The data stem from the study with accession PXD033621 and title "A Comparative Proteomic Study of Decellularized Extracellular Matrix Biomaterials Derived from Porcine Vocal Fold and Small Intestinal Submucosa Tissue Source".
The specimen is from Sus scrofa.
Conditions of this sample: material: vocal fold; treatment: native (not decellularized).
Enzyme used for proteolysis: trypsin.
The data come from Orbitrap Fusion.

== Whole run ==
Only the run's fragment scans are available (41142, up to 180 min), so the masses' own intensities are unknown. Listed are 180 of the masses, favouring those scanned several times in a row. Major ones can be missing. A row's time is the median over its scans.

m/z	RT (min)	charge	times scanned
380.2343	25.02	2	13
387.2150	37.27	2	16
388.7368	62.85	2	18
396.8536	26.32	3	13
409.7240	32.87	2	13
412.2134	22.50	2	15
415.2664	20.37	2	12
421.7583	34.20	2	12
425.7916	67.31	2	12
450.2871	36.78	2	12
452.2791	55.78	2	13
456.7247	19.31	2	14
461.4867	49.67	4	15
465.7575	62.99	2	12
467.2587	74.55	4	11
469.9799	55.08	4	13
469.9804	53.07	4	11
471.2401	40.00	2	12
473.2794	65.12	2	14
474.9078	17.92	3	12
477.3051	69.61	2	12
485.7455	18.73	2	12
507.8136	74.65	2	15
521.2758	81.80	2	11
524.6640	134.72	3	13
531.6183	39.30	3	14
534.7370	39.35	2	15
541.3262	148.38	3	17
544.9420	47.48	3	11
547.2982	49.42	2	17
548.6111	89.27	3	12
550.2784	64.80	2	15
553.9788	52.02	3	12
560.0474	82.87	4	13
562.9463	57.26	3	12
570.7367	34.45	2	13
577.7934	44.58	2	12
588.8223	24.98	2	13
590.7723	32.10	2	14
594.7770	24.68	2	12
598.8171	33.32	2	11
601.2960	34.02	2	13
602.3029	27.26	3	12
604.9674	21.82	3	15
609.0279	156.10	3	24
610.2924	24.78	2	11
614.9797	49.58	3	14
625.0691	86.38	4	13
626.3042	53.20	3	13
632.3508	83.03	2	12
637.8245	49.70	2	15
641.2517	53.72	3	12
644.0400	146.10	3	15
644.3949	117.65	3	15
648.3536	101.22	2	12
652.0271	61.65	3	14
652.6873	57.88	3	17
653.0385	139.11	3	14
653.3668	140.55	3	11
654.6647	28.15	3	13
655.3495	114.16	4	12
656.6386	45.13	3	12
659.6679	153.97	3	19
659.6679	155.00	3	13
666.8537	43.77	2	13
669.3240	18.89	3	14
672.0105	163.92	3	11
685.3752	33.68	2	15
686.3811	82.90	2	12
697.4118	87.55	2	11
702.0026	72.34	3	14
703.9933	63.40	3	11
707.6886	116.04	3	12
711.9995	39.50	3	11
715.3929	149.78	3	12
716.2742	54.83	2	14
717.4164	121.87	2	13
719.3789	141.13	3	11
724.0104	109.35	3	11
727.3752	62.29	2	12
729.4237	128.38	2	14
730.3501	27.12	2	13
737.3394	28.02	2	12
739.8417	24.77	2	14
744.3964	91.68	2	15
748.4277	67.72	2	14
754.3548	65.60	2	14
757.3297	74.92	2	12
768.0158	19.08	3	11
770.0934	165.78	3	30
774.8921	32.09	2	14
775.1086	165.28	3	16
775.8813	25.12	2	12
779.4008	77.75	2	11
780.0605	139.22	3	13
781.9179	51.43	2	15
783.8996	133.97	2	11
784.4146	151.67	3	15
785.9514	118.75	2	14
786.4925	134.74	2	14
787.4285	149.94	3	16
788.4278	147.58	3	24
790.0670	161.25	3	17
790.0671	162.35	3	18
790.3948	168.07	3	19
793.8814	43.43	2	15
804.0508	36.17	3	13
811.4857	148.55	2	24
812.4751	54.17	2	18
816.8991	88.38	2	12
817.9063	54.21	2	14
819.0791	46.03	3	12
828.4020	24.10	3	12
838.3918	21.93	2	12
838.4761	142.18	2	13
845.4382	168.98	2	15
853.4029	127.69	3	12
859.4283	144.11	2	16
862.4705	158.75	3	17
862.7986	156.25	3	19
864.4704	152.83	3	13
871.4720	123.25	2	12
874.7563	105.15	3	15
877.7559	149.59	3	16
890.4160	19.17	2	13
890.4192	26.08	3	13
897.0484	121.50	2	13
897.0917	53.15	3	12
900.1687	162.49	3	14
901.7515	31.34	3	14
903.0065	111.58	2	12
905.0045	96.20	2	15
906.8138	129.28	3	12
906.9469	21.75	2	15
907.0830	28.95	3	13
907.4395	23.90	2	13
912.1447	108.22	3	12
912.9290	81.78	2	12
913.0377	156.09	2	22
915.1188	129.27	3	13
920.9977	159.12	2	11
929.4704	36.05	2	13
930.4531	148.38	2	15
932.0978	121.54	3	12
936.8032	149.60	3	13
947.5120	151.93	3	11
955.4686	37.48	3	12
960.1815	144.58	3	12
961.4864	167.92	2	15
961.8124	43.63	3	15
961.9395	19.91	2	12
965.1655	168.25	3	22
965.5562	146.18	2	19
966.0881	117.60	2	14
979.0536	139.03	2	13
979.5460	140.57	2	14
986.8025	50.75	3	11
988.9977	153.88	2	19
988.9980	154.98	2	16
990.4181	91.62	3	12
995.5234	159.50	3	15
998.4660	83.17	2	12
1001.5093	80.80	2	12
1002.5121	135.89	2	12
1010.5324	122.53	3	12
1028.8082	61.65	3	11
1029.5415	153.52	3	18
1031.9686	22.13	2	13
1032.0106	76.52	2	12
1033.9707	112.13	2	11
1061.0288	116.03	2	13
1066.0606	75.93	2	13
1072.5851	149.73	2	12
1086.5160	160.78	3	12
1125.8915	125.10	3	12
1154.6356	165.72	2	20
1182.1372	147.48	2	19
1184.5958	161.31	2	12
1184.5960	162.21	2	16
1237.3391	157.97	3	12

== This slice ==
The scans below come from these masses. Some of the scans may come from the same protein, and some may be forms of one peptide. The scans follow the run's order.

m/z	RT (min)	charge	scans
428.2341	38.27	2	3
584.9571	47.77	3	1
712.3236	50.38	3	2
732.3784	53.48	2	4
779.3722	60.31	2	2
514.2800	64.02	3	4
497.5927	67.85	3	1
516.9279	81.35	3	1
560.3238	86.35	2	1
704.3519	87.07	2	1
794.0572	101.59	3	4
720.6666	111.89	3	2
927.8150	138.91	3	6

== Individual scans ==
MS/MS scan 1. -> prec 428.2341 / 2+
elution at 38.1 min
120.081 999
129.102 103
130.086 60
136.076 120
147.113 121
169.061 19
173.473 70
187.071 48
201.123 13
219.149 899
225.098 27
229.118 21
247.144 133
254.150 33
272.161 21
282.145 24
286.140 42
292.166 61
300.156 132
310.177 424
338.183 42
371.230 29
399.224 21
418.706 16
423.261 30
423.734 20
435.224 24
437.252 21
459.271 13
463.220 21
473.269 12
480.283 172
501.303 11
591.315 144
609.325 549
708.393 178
Leading candidate: FVEGIYK
P(correct): 85%
Competing matches: FVEGLYK 10%
Leucine and isoleucine cannot be told apart here.
Fragment annotation, assuming the first: [(147.113, "y1"), (310.177, "y2"), (423.261, "y3"), (480.283, "y4"), (609.325, "y5"), (708.393, "y6"), (247.144, "b2"), (129.102, "y1-H2O"), (130.086, "y1-NH3"), (292.166, "y2-H2O"), (591.315, "y5-H2O"), (219.149, "a2"), (169.061, "internal EG-H2O"), (187.071, "internal EG"), (201.123, "internal VE-CO"), (229.118, "internal VE"), (282.145, "internal EGI-H2O"), (286.140, "internal VEG"), (300.156, "internal EGI"), (399.224, "internal VEGI"), (463.220, "internal EGIY"), (120.081, "imm(F)"), (136.076, "imm(Y)")]

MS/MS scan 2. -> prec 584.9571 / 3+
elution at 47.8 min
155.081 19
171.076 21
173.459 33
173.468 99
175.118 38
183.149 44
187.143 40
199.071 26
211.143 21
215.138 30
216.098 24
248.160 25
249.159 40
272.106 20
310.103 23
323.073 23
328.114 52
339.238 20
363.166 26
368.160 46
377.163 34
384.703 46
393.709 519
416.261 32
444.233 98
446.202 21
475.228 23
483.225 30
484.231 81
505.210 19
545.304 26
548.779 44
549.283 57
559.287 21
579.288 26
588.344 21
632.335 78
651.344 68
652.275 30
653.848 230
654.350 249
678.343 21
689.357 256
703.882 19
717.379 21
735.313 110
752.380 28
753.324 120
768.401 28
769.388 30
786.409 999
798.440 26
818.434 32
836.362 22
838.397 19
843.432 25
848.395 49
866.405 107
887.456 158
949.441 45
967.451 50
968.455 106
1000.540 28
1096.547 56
Leading candidate: C(cm)KSQFTITPGSEQIR
P(correct): 99%
Fragment annotation: [(175.118, "y1"), (416.261, "y3"), (545.304, "y4"), (632.335, "y5"), (689.357, "y6"), (786.409, "y7"), (393.709, "y7++"), (887.456, "y8"), (444.233, "y8++"), (1000.540, "y9"), (505.210, "b4"), (652.275, "b5"), (753.324, "b6"), (377.163, "b6++"), (866.405, "b7"), (967.451, "b8"), (484.231, "b8++"), (768.401, "y7-H2O"), (769.388, "y7-NH3"), (384.703, "y7-H2O++"), (272.106, "b2-H2O"), (735.313, "b6-H2O"), (368.160, "b6-H2O++"), (848.395, "b7-H2O"), (949.441, "b8-H2O"), (475.228, "b8-H2O++"), (579.288, "p-NH3+++"), (155.081, "internal PG"), (187.143, "internal TI-CO"), (215.138, "internal TI"), (216.098, "internal SQ"), (363.166, "internal SQF")]

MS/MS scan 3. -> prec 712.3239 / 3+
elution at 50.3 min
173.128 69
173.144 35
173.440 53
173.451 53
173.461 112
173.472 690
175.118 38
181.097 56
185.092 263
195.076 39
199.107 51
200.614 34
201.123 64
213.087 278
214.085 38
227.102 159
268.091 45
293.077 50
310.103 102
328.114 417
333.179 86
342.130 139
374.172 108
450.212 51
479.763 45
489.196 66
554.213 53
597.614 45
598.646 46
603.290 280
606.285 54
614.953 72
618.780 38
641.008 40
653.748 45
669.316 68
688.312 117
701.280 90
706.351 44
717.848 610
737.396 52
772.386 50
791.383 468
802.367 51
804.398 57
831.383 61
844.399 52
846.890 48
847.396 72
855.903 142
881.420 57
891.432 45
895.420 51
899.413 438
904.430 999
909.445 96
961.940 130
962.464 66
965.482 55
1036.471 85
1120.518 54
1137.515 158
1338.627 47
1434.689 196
Leading candidate: DPDPEFPTVTHPNPEEGEK
P(correct): 99%
Fragment annotation: [(333.179, "y3"), (688.312, "y6"), (802.367, "y7"), (899.413, "y8"), (450.212, "y8++"), (1036.471, "y9"), (1137.515, "y10"), (669.316, "y12++"), (1434.689, "y13"), (717.848, "y13++"), (791.383, "y14++"), (855.903, "y15++"), (904.430, "y16++"), (603.290, "y16+++"), (961.940, "y17++"), (213.087, "b2"), (328.114, "b3"), (554.213, "b5"), (701.280, "b6"), (618.780, "b11++"), (846.890, "y15-H2O++"), (847.396, "y15-NH3++"), (895.420, "y16-H2O++"), (195.076, "b2-H2O"), (310.103, "b3-H2O"), (185.092, "a2"), (173.128, "internal TV-CO"), (181.097, "internal PT-H2O"), (199.107, "internal PT"), (201.123, "internal TV"), (227.102, "internal PE"), (342.130, "internal DPE"), (374.172, "internal PEF"), (489.196, "internal DPEF")]

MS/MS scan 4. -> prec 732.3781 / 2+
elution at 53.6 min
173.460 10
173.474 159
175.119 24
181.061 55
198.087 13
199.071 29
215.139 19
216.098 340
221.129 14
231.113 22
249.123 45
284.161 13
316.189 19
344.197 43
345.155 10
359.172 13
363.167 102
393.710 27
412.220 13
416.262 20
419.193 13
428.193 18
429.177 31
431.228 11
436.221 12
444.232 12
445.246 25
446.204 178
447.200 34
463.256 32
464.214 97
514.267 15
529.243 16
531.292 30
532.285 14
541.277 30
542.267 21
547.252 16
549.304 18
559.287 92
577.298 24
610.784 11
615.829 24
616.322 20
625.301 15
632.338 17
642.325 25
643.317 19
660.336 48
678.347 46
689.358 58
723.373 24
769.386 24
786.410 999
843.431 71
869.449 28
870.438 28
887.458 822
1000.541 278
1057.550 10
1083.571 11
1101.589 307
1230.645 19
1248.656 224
Against scan 2, this peptide measures about 289.11 Da lighter. Recurring here: that scan's y3, y5, y6, y7, y7++, y8, y8++ and y9. Shifted by that mass: that scan's b4 to 216.098 (b2 here), b5 to 363.167 (b3 here), b6 to 464.214 (b4 here), b7 to 577.298 (b5 here), b8 to 678.347 (b6 here).
Leading candidate: SQFTITPGSEQIR
P(correct): 99%
Fragment annotation: [(175.119, "y1"), (416.262, "y3"), (632.338, "y5"), (689.358, "y6"), (786.410, "y7"), (393.710, "y7++"), (887.458, "y8"), (444.232, "y8++"), (1000.541, "y9"), (1101.589, "y10"), (1248.656, "y11"), (216.098, "b2"), (363.167, "b3"), (464.214, "b4"), (577.298, "b5"), (678.347, "b6"), (769.386, "y7-NH3"), (869.449, "y8-H2O"), (870.438, "y8-NH3"), (1083.571, "y10-H2O"), (1230.645, "y11-H2O"), (615.829, "y11-H2O++"), (616.322, "y11-NH3++"), (198.087, "b2-H2O"), (199.071, "b2-NH3"), (345.155, "b3-H2O"), (446.204, "b4-H2O"), (559.287, "b5-H2O"), (660.336, "b6-H2O"), (436.221, "a4"), (549.304, "a5"), (723.373, "p-H2O++"), (215.139, "internal TI"), (221.129, "internal FT-CO"), (231.113, "internal FT-H2O"), (249.123, "internal FT"), (316.189, "internal TIT"), (463.256, "internal FTIT")]

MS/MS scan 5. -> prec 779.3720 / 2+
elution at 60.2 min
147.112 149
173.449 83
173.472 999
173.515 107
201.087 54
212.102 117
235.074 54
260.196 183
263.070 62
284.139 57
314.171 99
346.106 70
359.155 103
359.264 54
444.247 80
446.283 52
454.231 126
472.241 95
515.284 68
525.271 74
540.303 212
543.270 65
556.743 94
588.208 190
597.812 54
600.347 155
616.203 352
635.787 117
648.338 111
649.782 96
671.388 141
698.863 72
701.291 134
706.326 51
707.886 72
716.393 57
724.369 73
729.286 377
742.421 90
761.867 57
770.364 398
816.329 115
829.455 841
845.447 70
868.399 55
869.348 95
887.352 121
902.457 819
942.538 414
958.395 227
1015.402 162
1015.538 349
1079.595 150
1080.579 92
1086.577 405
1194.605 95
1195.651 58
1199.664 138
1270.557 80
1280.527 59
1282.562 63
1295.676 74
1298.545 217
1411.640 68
Leading candidate: C(cm)TTDHISAAGPWLK
P(correct): 99%
Fragment annotation: [(147.112, "y1"), (260.196, "y2"), (446.283, "y3"), (600.347, "y5"), (671.388, "y6"), (742.421, "y7"), (829.455, "y8"), (942.538, "y9"), (1079.595, "y10"), (540.303, "y10++"), (1194.605, "y11"), (597.812, "y11++"), (1295.676, "y12"), (648.338, "y12++"), (698.863, "y13++"), (263.070, "b2"), (616.203, "b5"), (729.286, "b6"), (816.329, "b7"), (887.352, "b8"), (958.395, "b9"), (1015.402, "b10"), (556.743, "b11++"), (1298.545, "b12"), (649.782, "b12++"), (1411.640, "b13"), (706.326, "b13++"), (346.106, "b3-H2O"), (869.348, "b8-H2O"), (1280.527, "b12-H2O"), (235.074, "a2"), (588.208, "a5"), (701.291, "a6"), (1270.557, "a12"), (770.364, "p-H2O++"), (284.139, "internal PW")]
Another precursor seems to contribute: ASAELALGENNEVLK [z=2] - b4 359.155, y3 359.264, b5 472.241, y6 716.393, y8 902.457, y9 1015.538, y10 1086.577, y11 1199.664

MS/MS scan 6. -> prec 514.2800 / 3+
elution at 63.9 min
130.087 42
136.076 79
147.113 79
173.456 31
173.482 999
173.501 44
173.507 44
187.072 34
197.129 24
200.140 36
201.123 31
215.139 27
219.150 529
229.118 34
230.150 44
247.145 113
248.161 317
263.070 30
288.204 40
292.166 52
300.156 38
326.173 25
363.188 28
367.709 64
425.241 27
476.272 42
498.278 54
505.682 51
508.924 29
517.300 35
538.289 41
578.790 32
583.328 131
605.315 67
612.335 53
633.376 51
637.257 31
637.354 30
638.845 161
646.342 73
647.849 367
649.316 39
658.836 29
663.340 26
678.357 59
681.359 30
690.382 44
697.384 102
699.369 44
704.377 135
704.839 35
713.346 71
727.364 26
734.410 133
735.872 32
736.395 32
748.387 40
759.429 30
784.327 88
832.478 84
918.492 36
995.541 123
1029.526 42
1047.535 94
Against scan 1, the neutral mass is about 685.36 Da heavier. Recurring here: scan 1's b2 and y1. Moved by the same mass: scan 1's y2 to 995.541 (y8 here).
Leading candidate: FVEGIYKVELDTK
P(correct): 85%
Competing matches: FVEGLYKVELDTK 10%
Leucine and isoleucine cannot be told apart here.
Fragment annotation, assuming the first: [(147.113, "y1"), (248.161, "y2"), (363.188, "y3"), (476.272, "y4"), (605.315, "y5"), (704.377, "y6"), (832.478, "y7"), (995.541, "y8"), (498.278, "y8++"), (583.328, "y10++"), (647.849, "y11++"), (697.384, "y12++"), (247.145, "b2"), (130.087, "y1-NH3"), (230.150, "y2-H2O"), (638.845, "y11-H2O++"), (219.150, "a2"), (187.072, "internal EG"), (201.123, "internal VE-CO"), (229.118, "internal VE"), (292.166, "internal YK"), (300.156, "internal EGI"), (136.076, "imm(Y)")]

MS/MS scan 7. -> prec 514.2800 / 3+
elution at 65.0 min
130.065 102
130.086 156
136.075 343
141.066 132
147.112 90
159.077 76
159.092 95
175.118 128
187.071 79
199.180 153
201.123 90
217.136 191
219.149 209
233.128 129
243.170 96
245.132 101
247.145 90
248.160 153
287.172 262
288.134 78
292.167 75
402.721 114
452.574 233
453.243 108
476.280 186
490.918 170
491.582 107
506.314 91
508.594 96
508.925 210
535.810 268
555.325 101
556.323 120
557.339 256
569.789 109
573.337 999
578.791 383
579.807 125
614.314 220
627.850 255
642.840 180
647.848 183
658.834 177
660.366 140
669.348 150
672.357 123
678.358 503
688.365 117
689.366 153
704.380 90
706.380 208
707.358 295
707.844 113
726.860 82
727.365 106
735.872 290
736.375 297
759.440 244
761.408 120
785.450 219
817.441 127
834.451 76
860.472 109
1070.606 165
The same precursor as scan 6. The peaks in common include that scan's b2, y1, y2, y6 and y11++.
Leading candidate: FVEGIYKVELDTK
P(correct): 80%
Competing matches: FVEGLYKVELDTK 10%
Leucine and isoleucine cannot be told apart here.
Fragment annotation, assuming the first: [(147.112, "y1"), (248.160, "y2"), (704.380, "y6"), (647.848, "y11++"), (247.145, "b2"), (130.086, "y1-NH3"), (219.149, "a2"), (136.075, "imm(Y)")]

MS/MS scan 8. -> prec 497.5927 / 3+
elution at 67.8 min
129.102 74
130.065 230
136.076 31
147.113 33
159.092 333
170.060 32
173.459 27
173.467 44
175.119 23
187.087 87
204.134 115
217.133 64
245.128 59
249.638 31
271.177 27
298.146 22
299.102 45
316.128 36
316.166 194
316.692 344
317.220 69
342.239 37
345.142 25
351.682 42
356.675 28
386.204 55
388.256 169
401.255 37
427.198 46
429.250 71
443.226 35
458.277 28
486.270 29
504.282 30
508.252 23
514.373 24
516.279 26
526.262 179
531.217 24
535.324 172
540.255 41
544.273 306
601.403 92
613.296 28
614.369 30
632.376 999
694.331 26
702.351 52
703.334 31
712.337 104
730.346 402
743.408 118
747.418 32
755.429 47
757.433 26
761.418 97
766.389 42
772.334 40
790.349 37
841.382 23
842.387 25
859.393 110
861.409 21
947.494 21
Leading candidate: KAADGTWEPFALGK
P(correct): 99%
Fragment annotation: [(147.113, "y1"), (204.134, "y2"), (317.220, "y3"), (388.256, "y4"), (535.324, "y5"), (632.376, "y6"), (316.692, "y6++"), (761.418, "y7"), (947.494, "y8"), (271.177, "b3"), (386.204, "b4"), (443.226, "b5"), (544.273, "b6"), (730.346, "b7"), (859.393, "b8"), (129.102, "y1-H2O"), (743.408, "y7-H2O"), (526.262, "b6-H2O"), (712.337, "b7-H2O"), (356.675, "b7-H2O++"), (841.382, "b8-H2O"), (516.279, "a6"), (217.133, "internal PF-CO"), (245.128, "internal PF"), (316.128, "internal WE"), (316.166, "internal PFA"), (345.142, "internal ADGT"), (429.250, "internal PFAL"), (486.270, "internal PFALG"), (159.092, "imm(W)"), (842.387, "b8-H2O isotope")]

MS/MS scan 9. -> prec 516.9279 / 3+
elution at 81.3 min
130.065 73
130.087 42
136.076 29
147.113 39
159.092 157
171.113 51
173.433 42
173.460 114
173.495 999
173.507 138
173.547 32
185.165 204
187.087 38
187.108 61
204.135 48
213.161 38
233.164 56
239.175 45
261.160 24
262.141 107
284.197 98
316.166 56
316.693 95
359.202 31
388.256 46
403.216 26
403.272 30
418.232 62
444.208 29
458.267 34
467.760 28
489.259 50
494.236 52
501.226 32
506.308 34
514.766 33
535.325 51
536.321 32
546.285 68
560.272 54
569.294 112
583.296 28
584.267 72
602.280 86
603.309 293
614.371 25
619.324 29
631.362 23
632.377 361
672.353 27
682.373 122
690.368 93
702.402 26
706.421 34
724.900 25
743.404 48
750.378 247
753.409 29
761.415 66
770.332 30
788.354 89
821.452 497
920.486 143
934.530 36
Relative to scan 8, the neutral mass is about 58.01 Da heavier. Shared peaks include scan 8's y1, y2, y4, y5, y6, y6++ and y7. Shifted by that mass: that scan's b4 to 444.208, b5 to 501.226, b6 to 602.280, b7 to 788.354.
Leading candidate: K(cm)AADGTWEPFALGK
P(correct): 75%
Fragment annotation: [(147.113, "y1"), (204.135, "y2"), (388.256, "y4"), (535.325, "y5"), (632.377, "y6"), (316.693, "y6++"), (761.415, "y7"), (444.208, "b4"), (501.226, "b5"), (602.280, "b6"), (788.354, "b7"), (130.087, "y1-NH3"), (187.108, "y2-NH3"), (743.404, "y7-H2O"), (584.267, "b6-H2O"), (316.166, "internal PFA"), (159.092, "imm(W)")]

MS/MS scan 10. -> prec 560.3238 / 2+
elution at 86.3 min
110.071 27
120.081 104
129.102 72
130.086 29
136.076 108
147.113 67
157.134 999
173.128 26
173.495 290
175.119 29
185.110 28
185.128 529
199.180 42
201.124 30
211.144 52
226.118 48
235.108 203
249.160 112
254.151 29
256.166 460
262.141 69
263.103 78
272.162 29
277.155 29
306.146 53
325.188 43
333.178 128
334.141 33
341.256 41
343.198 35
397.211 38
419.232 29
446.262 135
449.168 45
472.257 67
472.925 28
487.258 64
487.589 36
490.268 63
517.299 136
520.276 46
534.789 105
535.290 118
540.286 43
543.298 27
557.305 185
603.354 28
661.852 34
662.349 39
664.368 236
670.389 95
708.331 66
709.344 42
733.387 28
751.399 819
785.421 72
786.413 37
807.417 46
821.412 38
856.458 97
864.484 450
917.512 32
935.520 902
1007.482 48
Leading candidate: ALALSFALADK
P(correct): 99%
Fragment annotation: [(147.113, "y1"), (262.141, "y2"), (333.178, "y3"), (446.262, "y4"), (517.299, "y5"), (664.368, "y6"), (751.399, "y7"), (864.484, "y8"), (935.520, "y9"), (185.128, "b2"), (256.166, "b3"), (603.354, "b6"), (129.102, "y1-H2O"), (130.086, "y1-NH3"), (733.387, "y7-H2O"), (917.512, "y9-H2O"), (157.134, "a2"), (173.128, "internal LS-CO"), (201.124, "internal LS"), (235.108, "internal SF"), (254.151, "internal ALS-H2O"), (272.162, "internal ALS"), (306.146, "internal SFA"), (419.232, "internal ALSF"), (120.081, "imm(F)")]

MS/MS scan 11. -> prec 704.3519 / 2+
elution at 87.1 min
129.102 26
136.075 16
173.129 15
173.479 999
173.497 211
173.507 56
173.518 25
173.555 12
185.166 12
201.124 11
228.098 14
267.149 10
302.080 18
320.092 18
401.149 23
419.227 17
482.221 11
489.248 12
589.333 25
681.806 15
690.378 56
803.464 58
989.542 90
Leading candidate: GC(cm)TVWLTGLSGAGK
P(correct): 90%
Fragment annotation: [(419.227, "y5"), (589.333, "y7"), (690.378, "y8"), (803.464, "y9"), (989.542, "y10"), (320.092, "b3"), (129.102, "y1-H2O"), (302.080, "b3-H2O"), (401.149, "b4-H2O")]

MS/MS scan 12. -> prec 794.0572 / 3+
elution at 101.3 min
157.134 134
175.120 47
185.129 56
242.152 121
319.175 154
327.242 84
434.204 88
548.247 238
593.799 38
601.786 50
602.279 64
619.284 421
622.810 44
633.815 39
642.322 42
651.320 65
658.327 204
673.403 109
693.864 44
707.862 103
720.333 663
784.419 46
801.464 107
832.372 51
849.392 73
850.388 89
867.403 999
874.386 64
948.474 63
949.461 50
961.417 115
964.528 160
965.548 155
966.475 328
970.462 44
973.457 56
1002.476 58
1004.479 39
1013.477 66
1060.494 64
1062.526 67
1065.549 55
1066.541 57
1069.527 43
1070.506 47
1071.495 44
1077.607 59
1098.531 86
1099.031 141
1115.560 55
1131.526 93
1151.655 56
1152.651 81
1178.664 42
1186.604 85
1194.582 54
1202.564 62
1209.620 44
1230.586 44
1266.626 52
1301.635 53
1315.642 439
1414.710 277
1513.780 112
Leading candidate: ALGISPFHEYAEVVFTANDSGR
P(correct): 99%
Fragment annotation: [(175.120, "y1"), (319.175, "y3"), (434.204, "y4"), (548.247, "y5"), (619.284, "y6"), (720.333, "y7"), (867.403, "y8"), (966.475, "y9"), (1065.549, "y10"), (1194.582, "y11"), (1013.477, "y18++"), (1098.531, "y20++"), (185.129, "b2"), (242.152, "b3"), (1115.560, "b10"), (1186.604, "b11"), (593.799, "b11++"), (1315.642, "b12"), (658.327, "b12++"), (1414.710, "b13"), (707.862, "b13++"), (1513.780, "b14"), (849.392, "y8-H2O"), (1004.479, "y18-H2O++"), (157.134, "a2"), (1099.031, "y20++ isotope")]

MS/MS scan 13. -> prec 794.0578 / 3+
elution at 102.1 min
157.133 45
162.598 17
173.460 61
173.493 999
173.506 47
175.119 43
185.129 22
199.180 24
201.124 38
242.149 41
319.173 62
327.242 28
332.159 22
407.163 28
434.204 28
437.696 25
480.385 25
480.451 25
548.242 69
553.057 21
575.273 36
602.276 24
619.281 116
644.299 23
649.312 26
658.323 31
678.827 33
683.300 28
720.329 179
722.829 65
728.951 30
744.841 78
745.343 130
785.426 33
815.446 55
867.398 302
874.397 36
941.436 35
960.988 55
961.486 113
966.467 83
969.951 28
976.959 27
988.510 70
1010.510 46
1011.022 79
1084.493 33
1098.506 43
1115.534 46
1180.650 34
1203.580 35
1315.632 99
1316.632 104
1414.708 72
The same precursor as scan 12. Recurring here: that scan's y3, y4, y5, y6, y7, y8, y9 and y20++.
Leading candidate: ALGISPFHEYAEVVFTANDSGR
P(correct): 99%
Fragment annotation: [(175.119, "y1"), (319.173, "y3"), (434.204, "y4"), (548.242, "y5"), (619.281, "y6"), (720.329, "y7"), (867.398, "y8"), (966.467, "y9"), (969.951, "y17++"), (1098.506, "y20++"), (185.129, "b2"), (242.149, "b3"), (1315.632, "b12"), (658.323, "b12++"), (1414.708, "b13"), (649.312, "b12-H2O++"), (157.133, "a2"), (332.159, "internal SPF"), (1316.632, "b12 isotope")]

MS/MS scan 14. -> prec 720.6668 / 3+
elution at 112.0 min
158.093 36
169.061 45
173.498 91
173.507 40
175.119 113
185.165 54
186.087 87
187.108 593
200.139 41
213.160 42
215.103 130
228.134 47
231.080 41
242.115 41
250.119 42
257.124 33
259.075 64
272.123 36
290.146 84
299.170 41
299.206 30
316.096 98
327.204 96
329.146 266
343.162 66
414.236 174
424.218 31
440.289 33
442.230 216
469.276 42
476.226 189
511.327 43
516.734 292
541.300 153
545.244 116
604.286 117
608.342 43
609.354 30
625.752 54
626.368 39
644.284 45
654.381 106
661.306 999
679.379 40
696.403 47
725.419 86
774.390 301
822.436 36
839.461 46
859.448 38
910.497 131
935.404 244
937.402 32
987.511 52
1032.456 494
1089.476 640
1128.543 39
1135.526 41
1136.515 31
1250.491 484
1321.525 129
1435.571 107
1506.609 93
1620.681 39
Leading candidate: DVGGIVLANAC(cm)GPC(cm)IGQWDR
P(correct): 99%
Fragment annotation: [(175.119, "y1"), (290.146, "y2"), (476.226, "y3"), (604.286, "y4"), (661.306, "y5"), (774.390, "y6"), (935.404, "y7"), (1032.456, "y8"), (516.734, "y8++"), (1089.476, "y9"), (545.244, "y9++"), (1250.491, "y10"), (625.752, "y10++"), (1321.525, "y11"), (1435.571, "y12"), (1506.609, "y13"), (215.103, "b2"), (272.123, "b3"), (329.146, "b4"), (442.230, "b5"), (541.300, "b6"), (654.381, "b7"), (725.419, "b8"), (839.461, "b9"), (910.497, "b10"), (1128.543, "b12"), (158.093, "y1-NH3"), (644.284, "y5-NH3"), (424.218, "b5-H2O"), (822.436, "b9-NH3"), (187.108, "a2"), (414.236, "a5"), (185.165, "internal IV-CO"), (186.087, "internal AN"), (213.160, "internal IV"), (228.134, "internal GGI"), (231.080, "internal PC(cm)-CO"), (257.124, "internal ANA"), (259.075, "internal PC(cm)"), (299.170, "internal LAN"), (316.096, "internal C(cm)GP"), (327.204, "internal VGGI")]

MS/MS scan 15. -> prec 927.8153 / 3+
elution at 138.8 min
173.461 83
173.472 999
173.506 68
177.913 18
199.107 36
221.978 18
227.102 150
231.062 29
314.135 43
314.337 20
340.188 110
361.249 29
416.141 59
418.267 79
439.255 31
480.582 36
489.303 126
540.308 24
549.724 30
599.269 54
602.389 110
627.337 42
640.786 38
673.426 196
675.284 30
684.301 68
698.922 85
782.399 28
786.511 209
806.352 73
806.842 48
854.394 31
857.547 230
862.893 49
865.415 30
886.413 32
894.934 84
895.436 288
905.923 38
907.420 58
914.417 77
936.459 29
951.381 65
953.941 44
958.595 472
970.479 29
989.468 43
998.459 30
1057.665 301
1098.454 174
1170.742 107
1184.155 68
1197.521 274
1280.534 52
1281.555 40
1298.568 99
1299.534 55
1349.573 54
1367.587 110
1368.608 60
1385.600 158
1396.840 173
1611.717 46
Leading candidate: N(deam)DANPETHAFVTSPEIVTALAIAGTLK
P(correct): 90%
Competing matches: NDAN(deam)PETHAFVTSPEIVTALAIAGTLK 5%
The site of the modification is ambiguous.
Fragment annotation, assuming the first: [(361.249, "y3"), (418.267, "y4"), (489.303, "y5"), (602.389, "y6"), (673.426, "y7"), (786.511, "y8"), (857.547, "y9"), (958.595, "y10"), (1057.665, "y11"), (1170.742, "y12"), (1396.840, "y14"), (698.922, "y14++"), (231.062, "b2"), (416.141, "b4"), (951.381, "b9"), (1098.454, "b10"), (549.724, "b10++"), (1197.521, "b11"), (599.269, "b11++"), (1298.568, "b12"), (1385.600, "b13"), (806.352, "b15++"), (862.893, "b16++"), (998.459, "b19++"), (1281.555, "b12-NH3"), (640.786, "b12-H2O++"), (1367.587, "b13-H2O"), (684.301, "b13-H2O++"), (953.941, "b18-H2O++"), (989.468, "b19-H2O++"), (199.107, "internal PE-CO"), (227.102, "internal PE"), (314.135, "internal SPE"), (340.188, "internal PEI"), (439.255, "internal PEIV"), (540.308, "internal PEIVT")]

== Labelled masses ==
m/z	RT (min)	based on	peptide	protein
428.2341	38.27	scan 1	FVEGIYK	TTR
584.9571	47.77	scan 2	C(cm)KSQFTITPGSEQIR	ACO2
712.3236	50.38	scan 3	DPDPEFPTVTHPNPEEGEK	PGM2
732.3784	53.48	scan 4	SQFTITPGSEQIR	ACO2
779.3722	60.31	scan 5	C(cm)TTDHISAAGPWLK	ACO2
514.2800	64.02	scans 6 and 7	FVEGIYKVELDTK	TTR
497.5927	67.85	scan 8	KAADGTWEPFALGK	TTR
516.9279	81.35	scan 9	K(cm)AADGTWEPFALGK (uncertain)	TTR, if the peptide is right
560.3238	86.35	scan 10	ALALSFALADK	PGM2
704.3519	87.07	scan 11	GC(cm)TVWLTGLSGAGK	PAPSS1
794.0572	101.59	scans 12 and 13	ALGISPFHEYAEVVFTANDSGR	TTR
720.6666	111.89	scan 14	DVGGIVLANAC(cm)GPC(cm)IGQWDR	ACO2
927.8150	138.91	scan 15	N(deam)DANPETHAFVTSPEIVTALAIAGTLK (site uncertain)	ACO2

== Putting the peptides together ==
- Scans 1, 6, 7, 8, 12 and 13: 4 peptides of Transthyretin (TTR, P50390). These scans cover residues 55-68, 84-96 and 101-122 of its 150 residues. Scan 9 may belong here too.
- Scans 2, 4, 5, 14 and 15: 5 peptides of Aconitate hydratase, mitochondrial (ACO2, P16276). These scans cover residues 410-424, 438-457, 480-506 and 592-605 of its 781 residues.
- Scans 3 and 10: 2 peptides of Phosphoglucomutase 2 (PGM2, A0A4X1V2W4). These scans cover residues 295-324 of its 624 residues.